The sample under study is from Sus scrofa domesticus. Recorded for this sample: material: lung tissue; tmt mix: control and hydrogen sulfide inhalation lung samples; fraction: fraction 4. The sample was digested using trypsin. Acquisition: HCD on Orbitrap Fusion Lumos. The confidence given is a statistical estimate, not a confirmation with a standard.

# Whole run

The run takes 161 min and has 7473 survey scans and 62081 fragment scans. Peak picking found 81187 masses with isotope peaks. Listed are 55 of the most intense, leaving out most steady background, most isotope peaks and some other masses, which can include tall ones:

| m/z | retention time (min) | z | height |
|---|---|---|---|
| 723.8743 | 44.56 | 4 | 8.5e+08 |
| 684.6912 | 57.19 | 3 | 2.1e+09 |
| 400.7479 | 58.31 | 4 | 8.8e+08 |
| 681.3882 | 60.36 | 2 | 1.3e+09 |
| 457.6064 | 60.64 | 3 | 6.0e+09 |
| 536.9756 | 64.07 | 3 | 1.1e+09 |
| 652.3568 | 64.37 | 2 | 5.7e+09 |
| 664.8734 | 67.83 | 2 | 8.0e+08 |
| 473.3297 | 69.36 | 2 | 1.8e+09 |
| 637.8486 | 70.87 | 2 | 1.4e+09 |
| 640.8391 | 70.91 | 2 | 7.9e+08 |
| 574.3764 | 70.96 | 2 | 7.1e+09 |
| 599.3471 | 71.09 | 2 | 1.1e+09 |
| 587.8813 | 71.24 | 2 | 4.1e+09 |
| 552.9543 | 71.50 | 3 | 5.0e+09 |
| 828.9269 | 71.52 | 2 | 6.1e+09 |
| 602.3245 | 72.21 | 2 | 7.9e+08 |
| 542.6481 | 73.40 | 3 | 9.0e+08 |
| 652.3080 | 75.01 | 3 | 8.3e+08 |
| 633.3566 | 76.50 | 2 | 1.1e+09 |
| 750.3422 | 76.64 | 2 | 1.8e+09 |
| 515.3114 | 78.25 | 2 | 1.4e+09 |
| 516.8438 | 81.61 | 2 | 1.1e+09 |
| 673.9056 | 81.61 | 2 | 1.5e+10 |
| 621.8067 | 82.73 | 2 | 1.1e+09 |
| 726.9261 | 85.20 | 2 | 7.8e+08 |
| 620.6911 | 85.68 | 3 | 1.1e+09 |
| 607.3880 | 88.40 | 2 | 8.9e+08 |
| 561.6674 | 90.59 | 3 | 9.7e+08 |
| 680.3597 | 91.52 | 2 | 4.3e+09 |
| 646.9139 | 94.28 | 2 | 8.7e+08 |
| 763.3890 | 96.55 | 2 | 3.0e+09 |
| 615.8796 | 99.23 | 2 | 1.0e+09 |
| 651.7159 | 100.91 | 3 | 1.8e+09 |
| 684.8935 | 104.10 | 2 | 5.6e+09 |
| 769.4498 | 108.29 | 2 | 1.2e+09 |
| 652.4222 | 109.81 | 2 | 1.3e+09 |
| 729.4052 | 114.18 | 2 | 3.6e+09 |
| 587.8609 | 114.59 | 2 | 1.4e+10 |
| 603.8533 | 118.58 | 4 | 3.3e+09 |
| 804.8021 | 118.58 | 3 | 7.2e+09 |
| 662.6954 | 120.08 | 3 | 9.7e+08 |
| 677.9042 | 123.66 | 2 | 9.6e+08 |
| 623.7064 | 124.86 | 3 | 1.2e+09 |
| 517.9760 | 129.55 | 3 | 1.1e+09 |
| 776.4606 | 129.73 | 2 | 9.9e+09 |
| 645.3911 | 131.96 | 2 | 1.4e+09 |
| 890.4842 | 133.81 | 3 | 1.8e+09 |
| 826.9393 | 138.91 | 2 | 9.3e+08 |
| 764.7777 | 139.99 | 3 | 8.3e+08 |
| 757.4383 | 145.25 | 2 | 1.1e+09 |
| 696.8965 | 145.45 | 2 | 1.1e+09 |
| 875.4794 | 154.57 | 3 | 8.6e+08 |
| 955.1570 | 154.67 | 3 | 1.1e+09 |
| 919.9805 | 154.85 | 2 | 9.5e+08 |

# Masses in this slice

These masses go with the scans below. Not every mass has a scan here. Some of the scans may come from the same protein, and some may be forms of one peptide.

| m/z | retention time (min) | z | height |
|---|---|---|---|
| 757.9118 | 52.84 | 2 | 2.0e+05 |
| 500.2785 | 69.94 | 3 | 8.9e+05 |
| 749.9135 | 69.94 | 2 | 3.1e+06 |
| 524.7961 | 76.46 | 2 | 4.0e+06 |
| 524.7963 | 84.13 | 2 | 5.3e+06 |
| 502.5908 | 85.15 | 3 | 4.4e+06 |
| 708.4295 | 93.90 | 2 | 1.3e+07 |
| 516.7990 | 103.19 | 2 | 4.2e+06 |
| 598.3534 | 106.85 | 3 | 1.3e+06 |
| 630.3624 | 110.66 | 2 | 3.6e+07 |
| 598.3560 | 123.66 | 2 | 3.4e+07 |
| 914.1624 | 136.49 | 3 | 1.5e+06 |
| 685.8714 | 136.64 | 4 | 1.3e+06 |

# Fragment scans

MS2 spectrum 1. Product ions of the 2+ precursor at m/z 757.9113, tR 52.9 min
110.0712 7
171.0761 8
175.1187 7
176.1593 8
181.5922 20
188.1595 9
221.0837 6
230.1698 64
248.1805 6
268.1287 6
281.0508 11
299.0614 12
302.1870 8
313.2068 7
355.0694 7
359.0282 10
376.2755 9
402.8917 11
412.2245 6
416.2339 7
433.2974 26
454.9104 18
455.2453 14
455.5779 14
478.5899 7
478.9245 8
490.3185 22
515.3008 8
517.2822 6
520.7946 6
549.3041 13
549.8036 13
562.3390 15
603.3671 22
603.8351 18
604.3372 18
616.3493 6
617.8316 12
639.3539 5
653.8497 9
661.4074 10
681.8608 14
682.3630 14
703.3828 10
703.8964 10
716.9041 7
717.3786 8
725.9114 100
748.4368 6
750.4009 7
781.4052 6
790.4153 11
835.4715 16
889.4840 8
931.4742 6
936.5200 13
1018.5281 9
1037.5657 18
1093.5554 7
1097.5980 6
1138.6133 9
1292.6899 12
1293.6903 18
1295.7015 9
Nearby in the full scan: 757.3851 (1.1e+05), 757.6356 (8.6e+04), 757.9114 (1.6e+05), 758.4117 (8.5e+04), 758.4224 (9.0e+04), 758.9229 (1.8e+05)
Sequence: [TMT6plex]-M[Oxidation]TTTSSVEGK[TMT6plex]
Certainty: 0.90
From: Dihydrofolate reductase (DHFR, P00377)
Peaks accounted for:
110.0712 7 none
171.0761 8 none
175.1187 7 none
176.1593 8 none
181.5922 20 none
188.1595 9 none
221.0837 6 none
230.1698 64 whole tag
248.1805 6 none
268.1287 6 none
281.0508 11 none
299.0614 12 none
302.1870 8 none
313.2068 7 none
355.0694 7 none
359.0282 10 none
376.2755 9 y1
402.8917 11 none
412.2245 6 none
416.2339 7 none
433.2974 26 y2
454.9104 18 none
455.2453 14 none
455.5779 14 none
478.5899 7 none
478.9245 8 none
490.3185 22 none
515.3008 8 b3-CH4SO
517.2822 6 none
520.7946 6 none
549.3041 13 none
549.8036 13 none
562.3390 15 y3
603.3671 22 none
603.8351 18 none
604.3372 18 none
616.3493 6 b4-CH4SO
617.8316 12 none
639.3539 5 none
653.8497 9 none
661.4074 10 y4
681.8608 14 none
682.3630 14 none
703.3828 10 b5-CH4SO
703.8964 10 none
716.9041 7 none
717.3786 8 none
725.9114 100 parent-CH4SO++
748.4368 6 y5
750.4009 7 none
781.4052 6 none
790.4153 11 b6-CH4SO
835.4715 16 y6
889.4840 8 b7-CH4SO
931.4742 6 none
936.5200 13 y7
1018.5281 9 b8-CH4SO
1037.5657 18 y8
1093.5554 7 none
1097.5980 6 none
1138.6133 9 y9
1292.6899 12 none
1293.6903 18 none
1295.7015 9 none

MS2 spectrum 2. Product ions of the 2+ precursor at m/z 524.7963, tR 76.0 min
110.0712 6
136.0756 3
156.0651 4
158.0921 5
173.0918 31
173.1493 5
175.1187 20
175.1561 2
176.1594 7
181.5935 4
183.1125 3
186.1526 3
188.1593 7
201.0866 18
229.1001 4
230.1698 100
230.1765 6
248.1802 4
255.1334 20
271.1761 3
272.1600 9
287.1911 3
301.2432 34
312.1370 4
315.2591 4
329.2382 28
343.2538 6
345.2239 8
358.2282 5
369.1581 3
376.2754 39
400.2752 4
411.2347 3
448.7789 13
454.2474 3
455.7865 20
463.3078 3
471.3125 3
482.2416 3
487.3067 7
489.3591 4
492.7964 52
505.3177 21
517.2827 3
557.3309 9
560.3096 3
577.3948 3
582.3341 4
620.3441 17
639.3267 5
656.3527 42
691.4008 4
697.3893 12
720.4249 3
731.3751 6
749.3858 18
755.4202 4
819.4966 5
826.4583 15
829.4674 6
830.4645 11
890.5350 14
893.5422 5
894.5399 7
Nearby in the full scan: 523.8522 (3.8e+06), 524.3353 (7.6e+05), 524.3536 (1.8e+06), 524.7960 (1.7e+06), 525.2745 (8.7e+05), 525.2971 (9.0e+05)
Sequence: [TMT6plex]-VPMM[Oxidation]GIR
Certainty: 0.85
Close rivals: none of these, 0.15
From: Alpha-1-antichymotrypsin 2 (SERPINA3-2, A0A8D1FDI9)
Peaks accounted for:
110.0712 6 none
136.0756 3 none
156.0651 4 none
158.0921 5 y1-NH3
173.0918 31 none
173.1493 5 none
175.1187 20 y1
175.1561 2 none
176.1594 7 none
181.5935 4 none
183.1125 3 none
186.1526 3 none
188.1593 7 none
201.0866 18 none
229.1001 4 none
230.1698 100 whole tag
230.1765 6 none
248.1802 4 none
255.1334 20 none
271.1761 3 y2-NH3
272.1600 9 none
287.1911 3 none
301.2432 34 a1
312.1370 4 none
315.2591 4 none
329.2382 28 b1
343.2538 6 none
345.2239 8 y3
358.2282 5 none
369.1581 3 none
376.2754 39 none
400.2752 4 none
411.2347 3 none
448.7789 13 none
454.2474 3 none
455.7865 20 none
463.3078 3 none
471.3125 3 none
482.2416 3 none
487.3067 7 none
489.3591 4 none
492.7964 52 parent-CH4SO++
505.3177 21 none
517.2827 3 none
557.3309 9 b3
560.3096 3 none
577.3948 3 none
582.3341 4 none
620.3441 17 none
639.3267 5 none
656.3527 42 y6-CH4SO
691.4008 4 none
697.3893 12 b5-CH4SO
720.4249 3 none
731.3751 6 none
749.3858 18 none
755.4202 4 none
819.4966 5 none
826.4583 15 none
829.4674 6 none
830.4645 11 none
890.5350 14 none
893.5422 5 none
894.5399 7 none

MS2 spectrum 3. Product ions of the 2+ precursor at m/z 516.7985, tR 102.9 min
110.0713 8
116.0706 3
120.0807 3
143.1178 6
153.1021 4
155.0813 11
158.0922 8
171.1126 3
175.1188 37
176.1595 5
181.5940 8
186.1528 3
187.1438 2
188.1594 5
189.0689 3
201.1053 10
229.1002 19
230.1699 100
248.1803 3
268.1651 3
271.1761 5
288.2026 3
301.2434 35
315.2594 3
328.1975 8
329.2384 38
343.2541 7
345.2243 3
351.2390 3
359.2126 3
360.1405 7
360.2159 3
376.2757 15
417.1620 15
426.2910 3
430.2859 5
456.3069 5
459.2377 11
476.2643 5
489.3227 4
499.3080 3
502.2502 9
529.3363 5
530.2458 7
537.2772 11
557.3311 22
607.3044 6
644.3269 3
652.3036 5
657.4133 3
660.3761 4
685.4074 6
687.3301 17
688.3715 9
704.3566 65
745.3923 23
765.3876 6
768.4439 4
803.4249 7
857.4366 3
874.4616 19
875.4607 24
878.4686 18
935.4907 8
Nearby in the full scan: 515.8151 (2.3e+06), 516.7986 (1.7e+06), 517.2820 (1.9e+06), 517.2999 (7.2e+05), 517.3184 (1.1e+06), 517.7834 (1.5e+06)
Compared with scan 2, this peptide measures about 16.00 Da lighter. The peaks in common include scan 2's b1, b3, y1 and y3.
Sequence: [TMT6plex]-VPMMGIR
Certainty: 0.99
From: Alpha-1-antichymotrypsin 2 (SERPINA3-2, A0A8D1FDI9)
Peaks accounted for:
110.0713 8 none
116.0706 3 none
120.0807 3 none
143.1178 6 internal GI-CO
153.1021 4 none
155.0813 11 none
158.0922 8 y1-NH3
171.1126 3 internal GI
175.1188 37 y1
176.1595 5 none
181.5940 8 none
186.1528 3 none
187.1438 2 none
188.1594 5 none
189.0689 3 internal MG
201.1053 10 internal PM-CO
229.1002 19 internal PM
230.1699 100 whole tag
248.1803 3 none
268.1651 3 none
271.1761 5 y2-NH3
288.2026 3 y2
301.2434 35 a1
315.2594 3 none
328.1975 8 y3-NH3
329.2384 38 b1
343.2541 7 none
345.2243 3 y3
351.2390 3 none
359.2126 3 none
360.1405 7 internal PMM
360.2159 3 none
376.2757 15 none
417.1620 15 internal PMMG
426.2910 3 b2
430.2859 5 none
456.3069 5 none
459.2377 11 y4-NH3
476.2643 5 y4
489.3227 4 none
499.3080 3 none
502.2502 9 none
529.3363 5 a3
530.2458 7 internal PMMGI
537.2772 11 none
557.3311 22 b3
607.3044 6 y5
644.3269 3 none
652.3036 5 none
657.4133 3 none
660.3761 4 a4
685.4074 6 none
687.3301 17 y6-NH3
688.3715 9 b4
704.3566 65 y6
745.3923 23 b5
765.3876 6 none
768.4439 4 none
803.4249 7 none
857.4366 3 none
874.4616 19 none
875.4607 24 none
878.4686 18 none
935.4907 8 none

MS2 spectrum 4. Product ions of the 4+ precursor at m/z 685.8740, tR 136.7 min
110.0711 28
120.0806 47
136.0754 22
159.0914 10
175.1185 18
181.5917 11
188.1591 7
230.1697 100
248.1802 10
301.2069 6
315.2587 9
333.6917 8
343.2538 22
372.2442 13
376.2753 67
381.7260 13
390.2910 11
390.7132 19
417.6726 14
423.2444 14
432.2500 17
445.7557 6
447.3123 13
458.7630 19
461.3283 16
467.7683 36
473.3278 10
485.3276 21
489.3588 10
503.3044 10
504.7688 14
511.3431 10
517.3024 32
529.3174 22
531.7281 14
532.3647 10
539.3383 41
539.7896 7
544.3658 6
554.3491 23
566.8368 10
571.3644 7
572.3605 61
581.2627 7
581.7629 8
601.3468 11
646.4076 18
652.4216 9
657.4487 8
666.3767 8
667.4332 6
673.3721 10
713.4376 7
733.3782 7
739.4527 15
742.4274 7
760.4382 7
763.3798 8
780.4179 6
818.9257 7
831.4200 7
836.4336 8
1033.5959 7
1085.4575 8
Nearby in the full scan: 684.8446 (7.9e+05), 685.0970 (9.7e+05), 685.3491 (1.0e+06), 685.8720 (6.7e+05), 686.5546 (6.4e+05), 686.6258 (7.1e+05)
Sequence: [TMT6plex]-LPAHNTAVVSSNTDFAFSLYK[TMT6plex]
Certainty: 0.99
From: Alpha-1-antichymotrypsin 2 (SERPINA3-2, A0A8D1FDI9)
Peaks accounted for:
110.0711 28 immonium H
120.0806 47 immonium F
136.0754 22 immonium Y
159.0914 10 none
175.1185 18 none
181.5917 11 none
188.1591 7 none
230.1697 100 whole tag
248.1802 10 none
301.2069 6 none
315.2587 9 a1
333.6917 8 none
343.2538 22 b1
372.2442 13 none
376.2753 67 y1
381.7260 13 b5++
390.2910 11 none
390.7132 19 none
417.6726 14 none
423.2444 14 b6-H2O++
432.2500 17 b6++
445.7557 6 none
447.3123 13 none
458.7630 19 b7-H2O++
461.3283 16 none
467.7683 36 b7++
473.3278 10 none
485.3276 21 none
489.3588 10 none
503.3044 10 none
504.7688 14 none
511.3431 10 b3
517.3024 32 b8++
529.3174 22 none
531.7281 14 none
532.3647 10 none
539.3383 41 y2
539.7896 7 none
544.3658 6 none
554.3491 23 none
566.8368 10 b9++
571.3644 7 none
572.3605 61 none
581.2627 7 none
581.7629 8 none
601.3468 11 b10-H2O++
646.4076 18 none
652.4216 9 y3
657.4487 8 none
666.3767 8 none
667.4332 6 none
673.3721 10 none
713.4376 7 none
733.3782 7 none
739.4527 15 y4
742.4274 7 none
760.4382 7 none
763.3798 8 none
780.4179 6 none
818.9257 7 b14++
831.4200 7 none
836.4336 8 none
1033.5959 7 b8
1085.4575 8 none

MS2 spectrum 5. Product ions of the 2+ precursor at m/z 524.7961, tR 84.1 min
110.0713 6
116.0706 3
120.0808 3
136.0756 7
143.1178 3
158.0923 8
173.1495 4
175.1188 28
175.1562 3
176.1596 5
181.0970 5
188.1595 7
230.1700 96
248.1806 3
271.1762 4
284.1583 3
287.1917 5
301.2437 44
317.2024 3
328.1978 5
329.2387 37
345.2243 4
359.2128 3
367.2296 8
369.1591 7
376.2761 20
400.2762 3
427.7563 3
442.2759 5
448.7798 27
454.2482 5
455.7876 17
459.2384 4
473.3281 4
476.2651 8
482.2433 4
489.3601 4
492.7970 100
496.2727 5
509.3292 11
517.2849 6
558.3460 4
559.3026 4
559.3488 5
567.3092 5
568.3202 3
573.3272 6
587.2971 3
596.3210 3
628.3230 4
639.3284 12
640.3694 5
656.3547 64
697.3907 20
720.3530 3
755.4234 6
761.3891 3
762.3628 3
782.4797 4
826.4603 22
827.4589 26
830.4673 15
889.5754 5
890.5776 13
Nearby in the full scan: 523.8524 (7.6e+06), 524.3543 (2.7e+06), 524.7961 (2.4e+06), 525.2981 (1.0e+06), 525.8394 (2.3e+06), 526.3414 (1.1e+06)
The same precursor as scan 2, but 8 min later. A modification may sit on another residue here, which would move the fragments between the two sites. Recurring here: scan 2's b1, y1 and y3.
Sequence: [TMT6plex]-VPM[Oxidation]MGIR
Certainty: 0.99
From: Alpha-1-antichymotrypsin 2 (SERPINA3-2, A0A8D1FDI9)
Peaks accounted for:
110.0713 6 none
116.0706 3 none
120.0808 3 none
136.0756 7 none
143.1178 3 none
158.0923 8 y1-NH3
173.1495 4 none
175.1188 28 y1
175.1562 3 none
176.1596 5 none
181.0970 5 none
188.1595 7 none
230.1700 96 whole tag
248.1806 3 none
271.1762 4 y2-NH3
284.1583 3 none
287.1917 5 none
301.2437 44 a1
317.2024 3 none
328.1978 5 y3-NH3
329.2387 37 b1
345.2243 4 y3
359.2128 3 none
367.2296 8 none
369.1591 7 none
376.2761 20 none
400.2762 3 none
427.7563 3 none
442.2759 5 none
448.7798 27 none
454.2482 5 none
455.7876 17 none
459.2384 4 y4-NH3
473.3281 4 none
476.2651 8 y4
482.2433 4 none
489.3601 4 none
492.7970 100 parent-CH4SO++
496.2727 5 none
509.3292 11 b3-CH4SO
517.2849 6 none
558.3460 4 none
559.3026 4 y5-CH4SO
559.3488 5 none
567.3092 5 none
568.3202 3 none
573.3272 6 b3
587.2971 3 none
596.3210 3 none
628.3230 4 none
639.3284 12 none
640.3694 5 b4-CH4SO
656.3547 64 y6-CH4SO
697.3907 20 b5-CH4SO
720.3530 3 y6
755.4234 6 none
761.3891 3 b5
762.3628 3 none
782.4797 4 none
826.4603 22 none
827.4589 26 none
830.4673 15 none
889.5754 5 none
890.5776 13 none

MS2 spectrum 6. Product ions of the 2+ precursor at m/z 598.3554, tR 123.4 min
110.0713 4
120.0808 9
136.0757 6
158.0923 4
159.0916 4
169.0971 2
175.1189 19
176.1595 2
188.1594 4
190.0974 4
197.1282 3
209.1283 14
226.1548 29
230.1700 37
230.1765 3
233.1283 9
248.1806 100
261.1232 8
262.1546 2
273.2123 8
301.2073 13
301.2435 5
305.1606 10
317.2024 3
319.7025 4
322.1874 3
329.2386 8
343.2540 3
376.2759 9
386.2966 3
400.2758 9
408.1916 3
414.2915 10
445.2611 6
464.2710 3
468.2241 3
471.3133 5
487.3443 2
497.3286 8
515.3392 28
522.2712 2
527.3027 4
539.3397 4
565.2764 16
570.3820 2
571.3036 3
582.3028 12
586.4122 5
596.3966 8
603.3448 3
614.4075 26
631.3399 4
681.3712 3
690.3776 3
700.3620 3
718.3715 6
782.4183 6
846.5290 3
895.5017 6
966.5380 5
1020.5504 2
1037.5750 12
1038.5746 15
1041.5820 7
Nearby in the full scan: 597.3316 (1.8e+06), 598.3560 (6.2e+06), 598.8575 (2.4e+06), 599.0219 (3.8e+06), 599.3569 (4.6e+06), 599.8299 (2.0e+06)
Sequence: [TMT6plex]-ALTVPYFR
Certainty: 0.99
From: Alpha-1-antichymotrypsin 2 (SERPINA3-2, A0A8D1FDI9)
Peaks accounted for:
110.0713 4 none
120.0808 9 immonium F
136.0757 6 immonium Y
158.0923 4 y1-NH3
159.0916 4 none
169.0971 2 none
175.1189 19 y1
176.1595 2 none
188.1594 4 none
190.0974 4 none
197.1282 3 none
209.1283 14 none
226.1548 29 none
230.1700 37 whole tag
230.1765 3 none
233.1283 9 none
248.1806 100 none
261.1232 8 none
262.1546 2 none
273.2123 8 a1
301.2073 13 b1
301.2435 5 none
305.1606 10 y2-NH3
317.2024 3 none
319.7025 4 none
322.1874 3 y2
329.2386 8 none
343.2540 3 none
376.2759 9 none
386.2966 3 a2
400.2758 9 none
408.1916 3 internal PYF
414.2915 10 b2
445.2611 6 none
464.2710 3 none
468.2241 3 y3-NH3
471.3133 5 none
487.3443 2 a3
497.3286 8 b3-H2O
515.3392 28 b3
522.2712 2 none
527.3027 4 none
539.3397 4 none
565.2764 16 y4-NH3
570.3820 2 none
571.3036 3 none
582.3028 12 y4
586.4122 5 a4
596.3966 8 b4-H2O
603.3448 3 none
614.4075 26 b4
631.3399 4 none
681.3712 3 y5
690.3776 3 none
700.3620 3 none
718.3715 6 none
782.4183 6 y6
846.5290 3 none
895.5017 6 y7
966.5380 5 none
1020.5504 2 none
1037.5750 12 none
1038.5746 15 none
1041.5820 7 none

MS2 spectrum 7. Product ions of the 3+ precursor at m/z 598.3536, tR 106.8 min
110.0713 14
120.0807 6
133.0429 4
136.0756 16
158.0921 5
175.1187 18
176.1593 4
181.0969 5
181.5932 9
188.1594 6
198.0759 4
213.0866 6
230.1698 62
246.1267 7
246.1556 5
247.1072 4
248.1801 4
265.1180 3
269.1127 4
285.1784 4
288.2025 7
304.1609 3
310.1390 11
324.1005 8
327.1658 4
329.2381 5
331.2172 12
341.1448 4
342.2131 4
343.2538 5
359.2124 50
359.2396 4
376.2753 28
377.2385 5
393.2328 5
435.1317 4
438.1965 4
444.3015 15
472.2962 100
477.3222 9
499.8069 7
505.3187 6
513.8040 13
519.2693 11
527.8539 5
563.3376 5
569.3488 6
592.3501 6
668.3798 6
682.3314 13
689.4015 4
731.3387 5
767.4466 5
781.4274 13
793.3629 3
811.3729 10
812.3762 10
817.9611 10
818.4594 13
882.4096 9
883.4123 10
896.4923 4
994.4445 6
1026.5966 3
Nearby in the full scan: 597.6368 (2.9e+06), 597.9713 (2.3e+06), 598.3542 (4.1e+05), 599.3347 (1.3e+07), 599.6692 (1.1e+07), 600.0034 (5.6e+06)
Sequence: [TMT6plex]-YK[TMT6plex]FEVYEK[TMT6plex]
Certainty: 0.99
From: Dihydrofolate reductase (DHFR, P00377)
Peaks accounted for:
110.0713 14 none
120.0807 6 immonium F
133.0429 4 none
136.0756 16 immonium Y
158.0921 5 none
175.1187 18 none
176.1593 4 none
181.0969 5 none
181.5932 9 none
188.1594 6 none
198.0759 4 none
213.0866 6 none
230.1698 62 whole tag
246.1267 7 none
246.1556 5 none
247.1072 4 none
248.1801 4 none
265.1180 3 none
269.1127 4 none
285.1784 4 none
288.2025 7 none
304.1609 3 none
310.1390 11 none
324.1005 8 none
327.1658 4 none
329.2381 5 none
331.2172 12 none
341.1448 4 none
342.2131 4 none
343.2538 5 none
359.2124 50 none
359.2396 4 none
376.2753 28 y1
377.2385 5 none
393.2328 5 b1
435.1317 4 none
438.1965 4 none
444.3015 15 none
472.2962 100 none
477.3222 9 none
499.8069 7 none
505.3187 6 y2
513.8040 13 b4++
519.2693 11 none
527.8539 5 none
563.3376 5 b5++
569.3488 6 none
592.3501 6 parent-H2O+++
668.3798 6 y3
682.3314 13 none
689.4015 4 none
731.3387 5 none
767.4466 5 y4
781.4274 13 none
793.3629 3 none
811.3729 10 none
812.3762 10 none
817.9611 10 none
818.4594 13 none
882.4096 9 none
883.4123 10 none
896.4923 4 y5
994.4445 6 none
1026.5966 3 b4
Probable co-eluting peptide: [TMT6plex]-ELPPDQAEYC[Carbamidomethyl]IAR, 3+, precursor 597.64. Ions: y1 (175.1187), y2 (246.1556), y3 (359.2396), b2 (472.2962), y4 (519.2693), b3 (569.3488), y5 (682.3314), b5 (781.4274), y6 (811.3729), y7 (882.4096)

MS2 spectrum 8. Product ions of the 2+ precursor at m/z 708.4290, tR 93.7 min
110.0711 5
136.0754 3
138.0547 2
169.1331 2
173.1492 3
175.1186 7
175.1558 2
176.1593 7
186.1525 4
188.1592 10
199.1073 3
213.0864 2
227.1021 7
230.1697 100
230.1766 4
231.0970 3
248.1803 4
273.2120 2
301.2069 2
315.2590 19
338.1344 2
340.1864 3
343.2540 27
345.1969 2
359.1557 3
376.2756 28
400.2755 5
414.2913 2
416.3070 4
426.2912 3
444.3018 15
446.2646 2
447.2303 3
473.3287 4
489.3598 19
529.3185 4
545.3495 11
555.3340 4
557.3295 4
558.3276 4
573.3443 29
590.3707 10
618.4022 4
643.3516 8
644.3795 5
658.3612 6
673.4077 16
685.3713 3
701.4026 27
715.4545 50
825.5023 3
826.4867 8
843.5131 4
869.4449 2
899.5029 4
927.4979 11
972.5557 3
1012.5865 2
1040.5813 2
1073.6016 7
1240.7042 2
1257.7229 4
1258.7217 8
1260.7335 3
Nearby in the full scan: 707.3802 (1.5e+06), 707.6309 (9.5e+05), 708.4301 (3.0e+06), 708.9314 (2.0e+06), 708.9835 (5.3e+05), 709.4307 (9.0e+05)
Sequence: [TMT6plex]-LTEQPELK[TMT6plex]
Certainty: 0.99
From: Dihydrofolate reductase (DHFR, P00377)
Peaks accounted for:
110.0711 5 none
136.0754 3 none
138.0547 2 none
169.1331 2 none
173.1492 3 none
175.1186 7 none
175.1558 2 none
176.1593 7 none
186.1525 4 none
188.1592 10 none
199.1073 3 internal PE-CO
213.0864 2 internal TE-H2O
227.1021 7 internal PE
230.1697 100 whole tag
230.1766 4 none
231.0970 3 internal TE
248.1803 4 none
273.2120 2 none
301.2069 2 none
315.2590 19 a1
338.1344 2 none
340.1864 3 internal PEL
343.2540 27 b1
345.1969 2 none
359.1557 3 internal TEQ
376.2756 28 y1
400.2755 5 none
414.2913 2 none
416.3070 4 a2
426.2912 3 b2-H2O
444.3018 15 b2
446.2646 2 none
447.2303 3 none
473.3287 4 none
489.3598 19 y2
529.3185 4 none
545.3495 11 a3
555.3340 4 b3-H2O
557.3295 4 none
558.3276 4 none
573.3443 29 b3
590.3707 10 none
618.4022 4 y3
643.3516 8 none
644.3795 5 none
658.3612 6 none
673.4077 16 a4
685.3713 3 none
701.4026 27 b4
715.4545 50 y4
825.5023 3 y5-H2O
826.4867 8 y5-NH3
843.5131 4 y5
869.4449 2 none
899.5029 4 a6
927.4979 11 b6
972.5557 3 y6
1012.5865 2 a7
1040.5813 2 b7
1073.6016 7 y7
1240.7042 2 none
1257.7229 4 none
1258.7217 8 none
1260.7335 3 none

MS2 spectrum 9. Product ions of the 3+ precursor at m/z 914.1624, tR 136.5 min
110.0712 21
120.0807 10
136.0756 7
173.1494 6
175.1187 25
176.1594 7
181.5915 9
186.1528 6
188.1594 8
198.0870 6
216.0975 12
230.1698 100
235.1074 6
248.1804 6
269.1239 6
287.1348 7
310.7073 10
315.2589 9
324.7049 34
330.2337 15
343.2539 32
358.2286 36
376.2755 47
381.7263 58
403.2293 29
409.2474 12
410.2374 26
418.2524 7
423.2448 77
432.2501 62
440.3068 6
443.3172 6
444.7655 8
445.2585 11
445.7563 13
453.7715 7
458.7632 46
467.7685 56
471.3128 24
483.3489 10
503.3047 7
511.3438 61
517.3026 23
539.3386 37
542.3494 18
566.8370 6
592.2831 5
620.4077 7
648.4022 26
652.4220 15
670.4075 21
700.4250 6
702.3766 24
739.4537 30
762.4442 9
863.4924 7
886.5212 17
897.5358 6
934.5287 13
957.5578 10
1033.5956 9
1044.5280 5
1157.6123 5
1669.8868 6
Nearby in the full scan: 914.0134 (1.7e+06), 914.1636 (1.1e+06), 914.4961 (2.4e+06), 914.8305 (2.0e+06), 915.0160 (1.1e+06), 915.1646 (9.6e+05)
The same neutral mass as scan 4, at another charge and at about the same time. Recurring here: scan 4's b7++, b8, b8++, b9++, y1, y2, y3 and y4.
Sequence: [TMT6plex]-LPAHNTAVVSSNTDFAFSLYK[TMT6plex]
Certainty: 0.99
From: Alpha-1-antichymotrypsin 2 (SERPINA3-2, A0A8D1FDI9)
Peaks accounted for:
110.0712 21 immonium H
120.0807 10 immonium F
136.0756 7 immonium Y
173.1494 6 none
175.1187 25 none
176.1594 7 none
181.5915 9 none
186.1528 6 none
188.1594 8 none
198.0870 6 internal NT-H2O
216.0975 12 internal NT
230.1698 100 whole tag
235.1074 6 internal FS
248.1804 6 none
269.1239 6 internal NTA-H2O
287.1348 7 internal NTA
310.7073 10 none
315.2589 9 a1
324.7049 34 b4++
330.2337 15 none
343.2539 32 b1
358.2286 36 none
376.2755 47 y1
381.7263 58 b5++
403.2293 29 none
409.2474 12 none
410.2374 26 none
418.2524 7 none
423.2448 77 b6-H2O++
432.2501 62 b6++
440.3068 6 b2
443.3172 6 none
444.7655 8 none
445.2585 11 none
445.7563 13 none
453.7715 7 none
458.7632 46 b7-H2O++
467.7685 56 b7++
471.3128 24 none
483.3489 10 a3
503.3047 7 none
511.3438 61 b3
517.3026 23 b8++
539.3386 37 y2
542.3494 18 none
566.8370 6 b9++
592.2831 5 internal PAHNTA
620.4077 7 a4
648.4022 26 b4
652.4220 15 y3
670.4075 21 none
700.4250 6 none
702.3766 24 b12-NH3++
739.4537 30 y4
762.4442 9 b5
863.4924 7 b6
886.5212 17 y5
897.5358 6 none
934.5287 13 b7
957.5578 10 y6
1033.5956 9 b8
1044.5280 5 none
1157.6123 5 none
1669.8868 6 none
Probable co-eluting peptide: [TMT6plex]-QLAQLGGLDAIDVER, 2+, precursor 914.01. Ions: y1 (175.1187), y3 (403.2293), b2 (471.3128), b3 (542.3494), b4 (670.4075), b7 (897.5358), y10 (1044.5280), y11 (1157.6123)

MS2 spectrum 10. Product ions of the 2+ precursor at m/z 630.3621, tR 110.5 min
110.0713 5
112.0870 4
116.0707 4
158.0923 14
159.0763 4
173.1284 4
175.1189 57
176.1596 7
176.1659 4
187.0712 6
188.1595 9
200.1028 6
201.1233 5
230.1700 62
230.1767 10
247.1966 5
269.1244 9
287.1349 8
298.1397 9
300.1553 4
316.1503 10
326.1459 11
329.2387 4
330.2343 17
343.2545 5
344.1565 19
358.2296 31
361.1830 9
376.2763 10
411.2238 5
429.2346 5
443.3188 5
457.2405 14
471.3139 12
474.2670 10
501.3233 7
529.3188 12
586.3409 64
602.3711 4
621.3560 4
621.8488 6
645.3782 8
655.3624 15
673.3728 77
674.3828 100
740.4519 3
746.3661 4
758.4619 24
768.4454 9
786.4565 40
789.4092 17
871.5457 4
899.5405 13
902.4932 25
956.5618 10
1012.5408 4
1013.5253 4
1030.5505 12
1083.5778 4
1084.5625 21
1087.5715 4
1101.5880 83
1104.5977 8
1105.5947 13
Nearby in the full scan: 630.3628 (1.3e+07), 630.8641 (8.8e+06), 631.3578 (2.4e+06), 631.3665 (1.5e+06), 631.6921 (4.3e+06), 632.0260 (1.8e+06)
Sequence: [TMT6plex]-QLDSILGER
Certainty: 0.55
Close rivals: [TMT6plex]-QLDSLLGER, 0.45
Mass alone cannot separate the I and L versions.
From: Keratin, type II cytoskeletal 5 (A0A4X1WBQ8) (or a close relative)
Peaks accounted for, assuming the first:
110.0713 5 none
112.0870 4 immonium R-NH3
116.0707 4 none
158.0923 14 y1-NH3
159.0763 4 internal GE-CO
173.1284 4 internal SI-CO
175.1189 57 y1
176.1596 7 none
176.1659 4 none
187.0712 6 internal GE
188.1595 9 none
200.1028 6 none
201.1233 5 internal SI
230.1700 62 whole tag
230.1767 10 none
247.1966 5 none
269.1244 9 none
287.1349 8 y2-NH3
298.1397 9 internal LDS-H2O
300.1553 4 internal LGE
316.1503 10 internal LDS
326.1459 11 none
329.2387 4 none
330.2343 17 a1
343.2545 5 none
344.1565 19 y3-NH3
358.2296 31 b1
361.1830 9 y3
376.2763 10 none
411.2238 5 none
429.2346 5 internal LDSI
443.3188 5 a2
457.2405 14 y4-NH3
471.3139 12 b2
474.2670 10 y4
501.3233 7 none
529.3188 12 none
586.3409 64 b3
602.3711 4 none
621.3560 4 parent-H2O++
621.8488 6 parent-NH3++
645.3782 8 a4
655.3624 15 b4-H2O
673.3728 77 b4
674.3828 100 y6
740.4519 3 none
746.3661 4 none
758.4619 24 a5
768.4454 9 b5-H2O
786.4565 40 b5
789.4092 17 y7
871.5457 4 a6
899.5405 13 b6
902.4932 25 y8
956.5618 10 b7
1012.5408 4 none
1013.5253 4 none
1030.5505 12 none
1083.5778 4 none
1084.5625 21 none
1087.5715 4 none
1101.5880 83 none
1104.5977 8 none
1105.5947 13 none

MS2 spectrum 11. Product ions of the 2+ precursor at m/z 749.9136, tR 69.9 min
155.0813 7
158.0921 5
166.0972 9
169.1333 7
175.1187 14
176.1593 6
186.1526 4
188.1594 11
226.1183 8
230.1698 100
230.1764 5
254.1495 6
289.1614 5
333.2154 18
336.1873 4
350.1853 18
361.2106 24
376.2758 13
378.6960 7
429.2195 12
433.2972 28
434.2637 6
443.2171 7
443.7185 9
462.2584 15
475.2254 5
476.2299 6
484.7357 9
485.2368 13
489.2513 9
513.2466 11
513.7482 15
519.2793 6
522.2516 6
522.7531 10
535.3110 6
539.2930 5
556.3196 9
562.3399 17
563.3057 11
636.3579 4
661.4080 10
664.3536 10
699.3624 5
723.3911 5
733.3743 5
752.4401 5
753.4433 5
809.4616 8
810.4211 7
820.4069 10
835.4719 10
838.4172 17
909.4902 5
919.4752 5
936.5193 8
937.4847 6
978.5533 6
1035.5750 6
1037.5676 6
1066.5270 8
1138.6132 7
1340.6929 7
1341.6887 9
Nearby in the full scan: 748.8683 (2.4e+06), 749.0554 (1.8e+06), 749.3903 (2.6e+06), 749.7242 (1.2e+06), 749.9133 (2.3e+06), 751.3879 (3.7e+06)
Relative to scan 1, this peptide measures about 16.00 Da lighter. Recurring here: that scan's y1, y2, y3, y4, y6, y7, y8 and y9.
Sequence: [TMT6plex]-MTTTSSVEGK[TMT6plex]
Certainty: 0.99
From: Dihydrofolate reductase (DHFR, P00377)
Peaks accounted for:
155.0813 7 none
158.0921 5 none
166.0972 9 none
169.1333 7 none
175.1187 14 none
176.1593 6 none
186.1526 4 none
188.1594 11 none
226.1183 8 none
230.1698 100 whole tag
230.1764 5 none
254.1495 6 none
289.1614 5 none
333.2154 18 a1
336.1873 4 none
350.1853 18 none
361.2106 24 b1
376.2758 13 y1
378.6960 7 none
429.2195 12 none
433.2972 28 y2
434.2637 6 a2
443.2171 7 none
443.7185 9 none
462.2584 15 b2
475.2254 5 none
476.2299 6 none
484.7357 9 none
485.2368 13 none
489.2513 9 none
513.2466 11 none
513.7482 15 none
519.2793 6 none
522.2516 6 none
522.7531 10 none
535.3110 6 a3
539.2930 5 none
556.3196 9 none
562.3399 17 y3
563.3057 11 b3
636.3579 4 a4
661.4080 10 y4
664.3536 10 b4
699.3624 5 none
723.3911 5 none
733.3743 5 b5-H2O
752.4401 5 none
753.4433 5 none
809.4616 8 none
810.4211 7 a6
820.4069 10 b6-H2O
835.4719 10 y6
838.4172 17 b6
909.4902 5 a7
919.4752 5 b7-H2O
936.5193 8 y7
937.4847 6 b7
978.5533 6 none
1035.5750 6 none
1037.5676 6 y8
1066.5270 8 b8
1138.6132 7 y9
1340.6929 7 none
1341.6887 9 none

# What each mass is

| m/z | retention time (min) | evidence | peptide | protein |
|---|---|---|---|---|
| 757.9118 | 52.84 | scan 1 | [TMT6plex]-M[Oxidation]TTTSSVEGK[TMT6plex] | DHFR |
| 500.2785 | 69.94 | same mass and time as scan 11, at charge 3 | [TMT6plex]-MTTTSSVEGK[TMT6plex] | DHFR |
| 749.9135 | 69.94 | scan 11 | [TMT6plex]-MTTTSSVEGK[TMT6plex] | DHFR |
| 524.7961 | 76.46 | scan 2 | [TMT6plex]-VPMM[Oxidation]GIR | SERPINA3-2 |
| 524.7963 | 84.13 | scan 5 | [TMT6plex]-VPM[Oxidation]MGIR | SERPINA3-2 |
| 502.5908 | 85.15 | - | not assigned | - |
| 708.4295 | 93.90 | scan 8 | [TMT6plex]-LTEQPELK[TMT6plex] | DHFR |
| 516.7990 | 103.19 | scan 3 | [TMT6plex]-VPMMGIR | SERPINA3-2 |
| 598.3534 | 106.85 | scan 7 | [TMT6plex]-YK[TMT6plex]FEVYEK[TMT6plex] | DHFR |
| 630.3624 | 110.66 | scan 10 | [TMT6plex]-QLDSILGER (I or L uncertain) | Keratin, type II cytoskeletal 5 (A0A4X1WBQ8) (or a close relative) |
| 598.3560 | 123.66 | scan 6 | [TMT6plex]-ALTVPYFR | SERPINA3-2 |
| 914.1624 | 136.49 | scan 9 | [TMT6plex]-LPAHNTAVVSSNTDFAFSLYK[TMT6plex] | SERPINA3-2 |
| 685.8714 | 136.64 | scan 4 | [TMT6plex]-LPAHNTAVVSSNTDFAFSLYK[TMT6plex] | SERPINA3-2 |

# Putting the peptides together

- Scans 1, 7, 8 and 11: 3 peptides of Dihydrofolate reductase (DHFR, P00377). These scans cover residues 37-46, 99-106 and 177-184 of its 186 residues.
- Scans 2, 3, 4, 5, 6 and 9: 3 peptides of Alpha-1-antichymotrypsin 2 (SERPINA3-2, A0A8D1FDI9). These scans cover residues 45-65 and 244-258 of its 420 residues.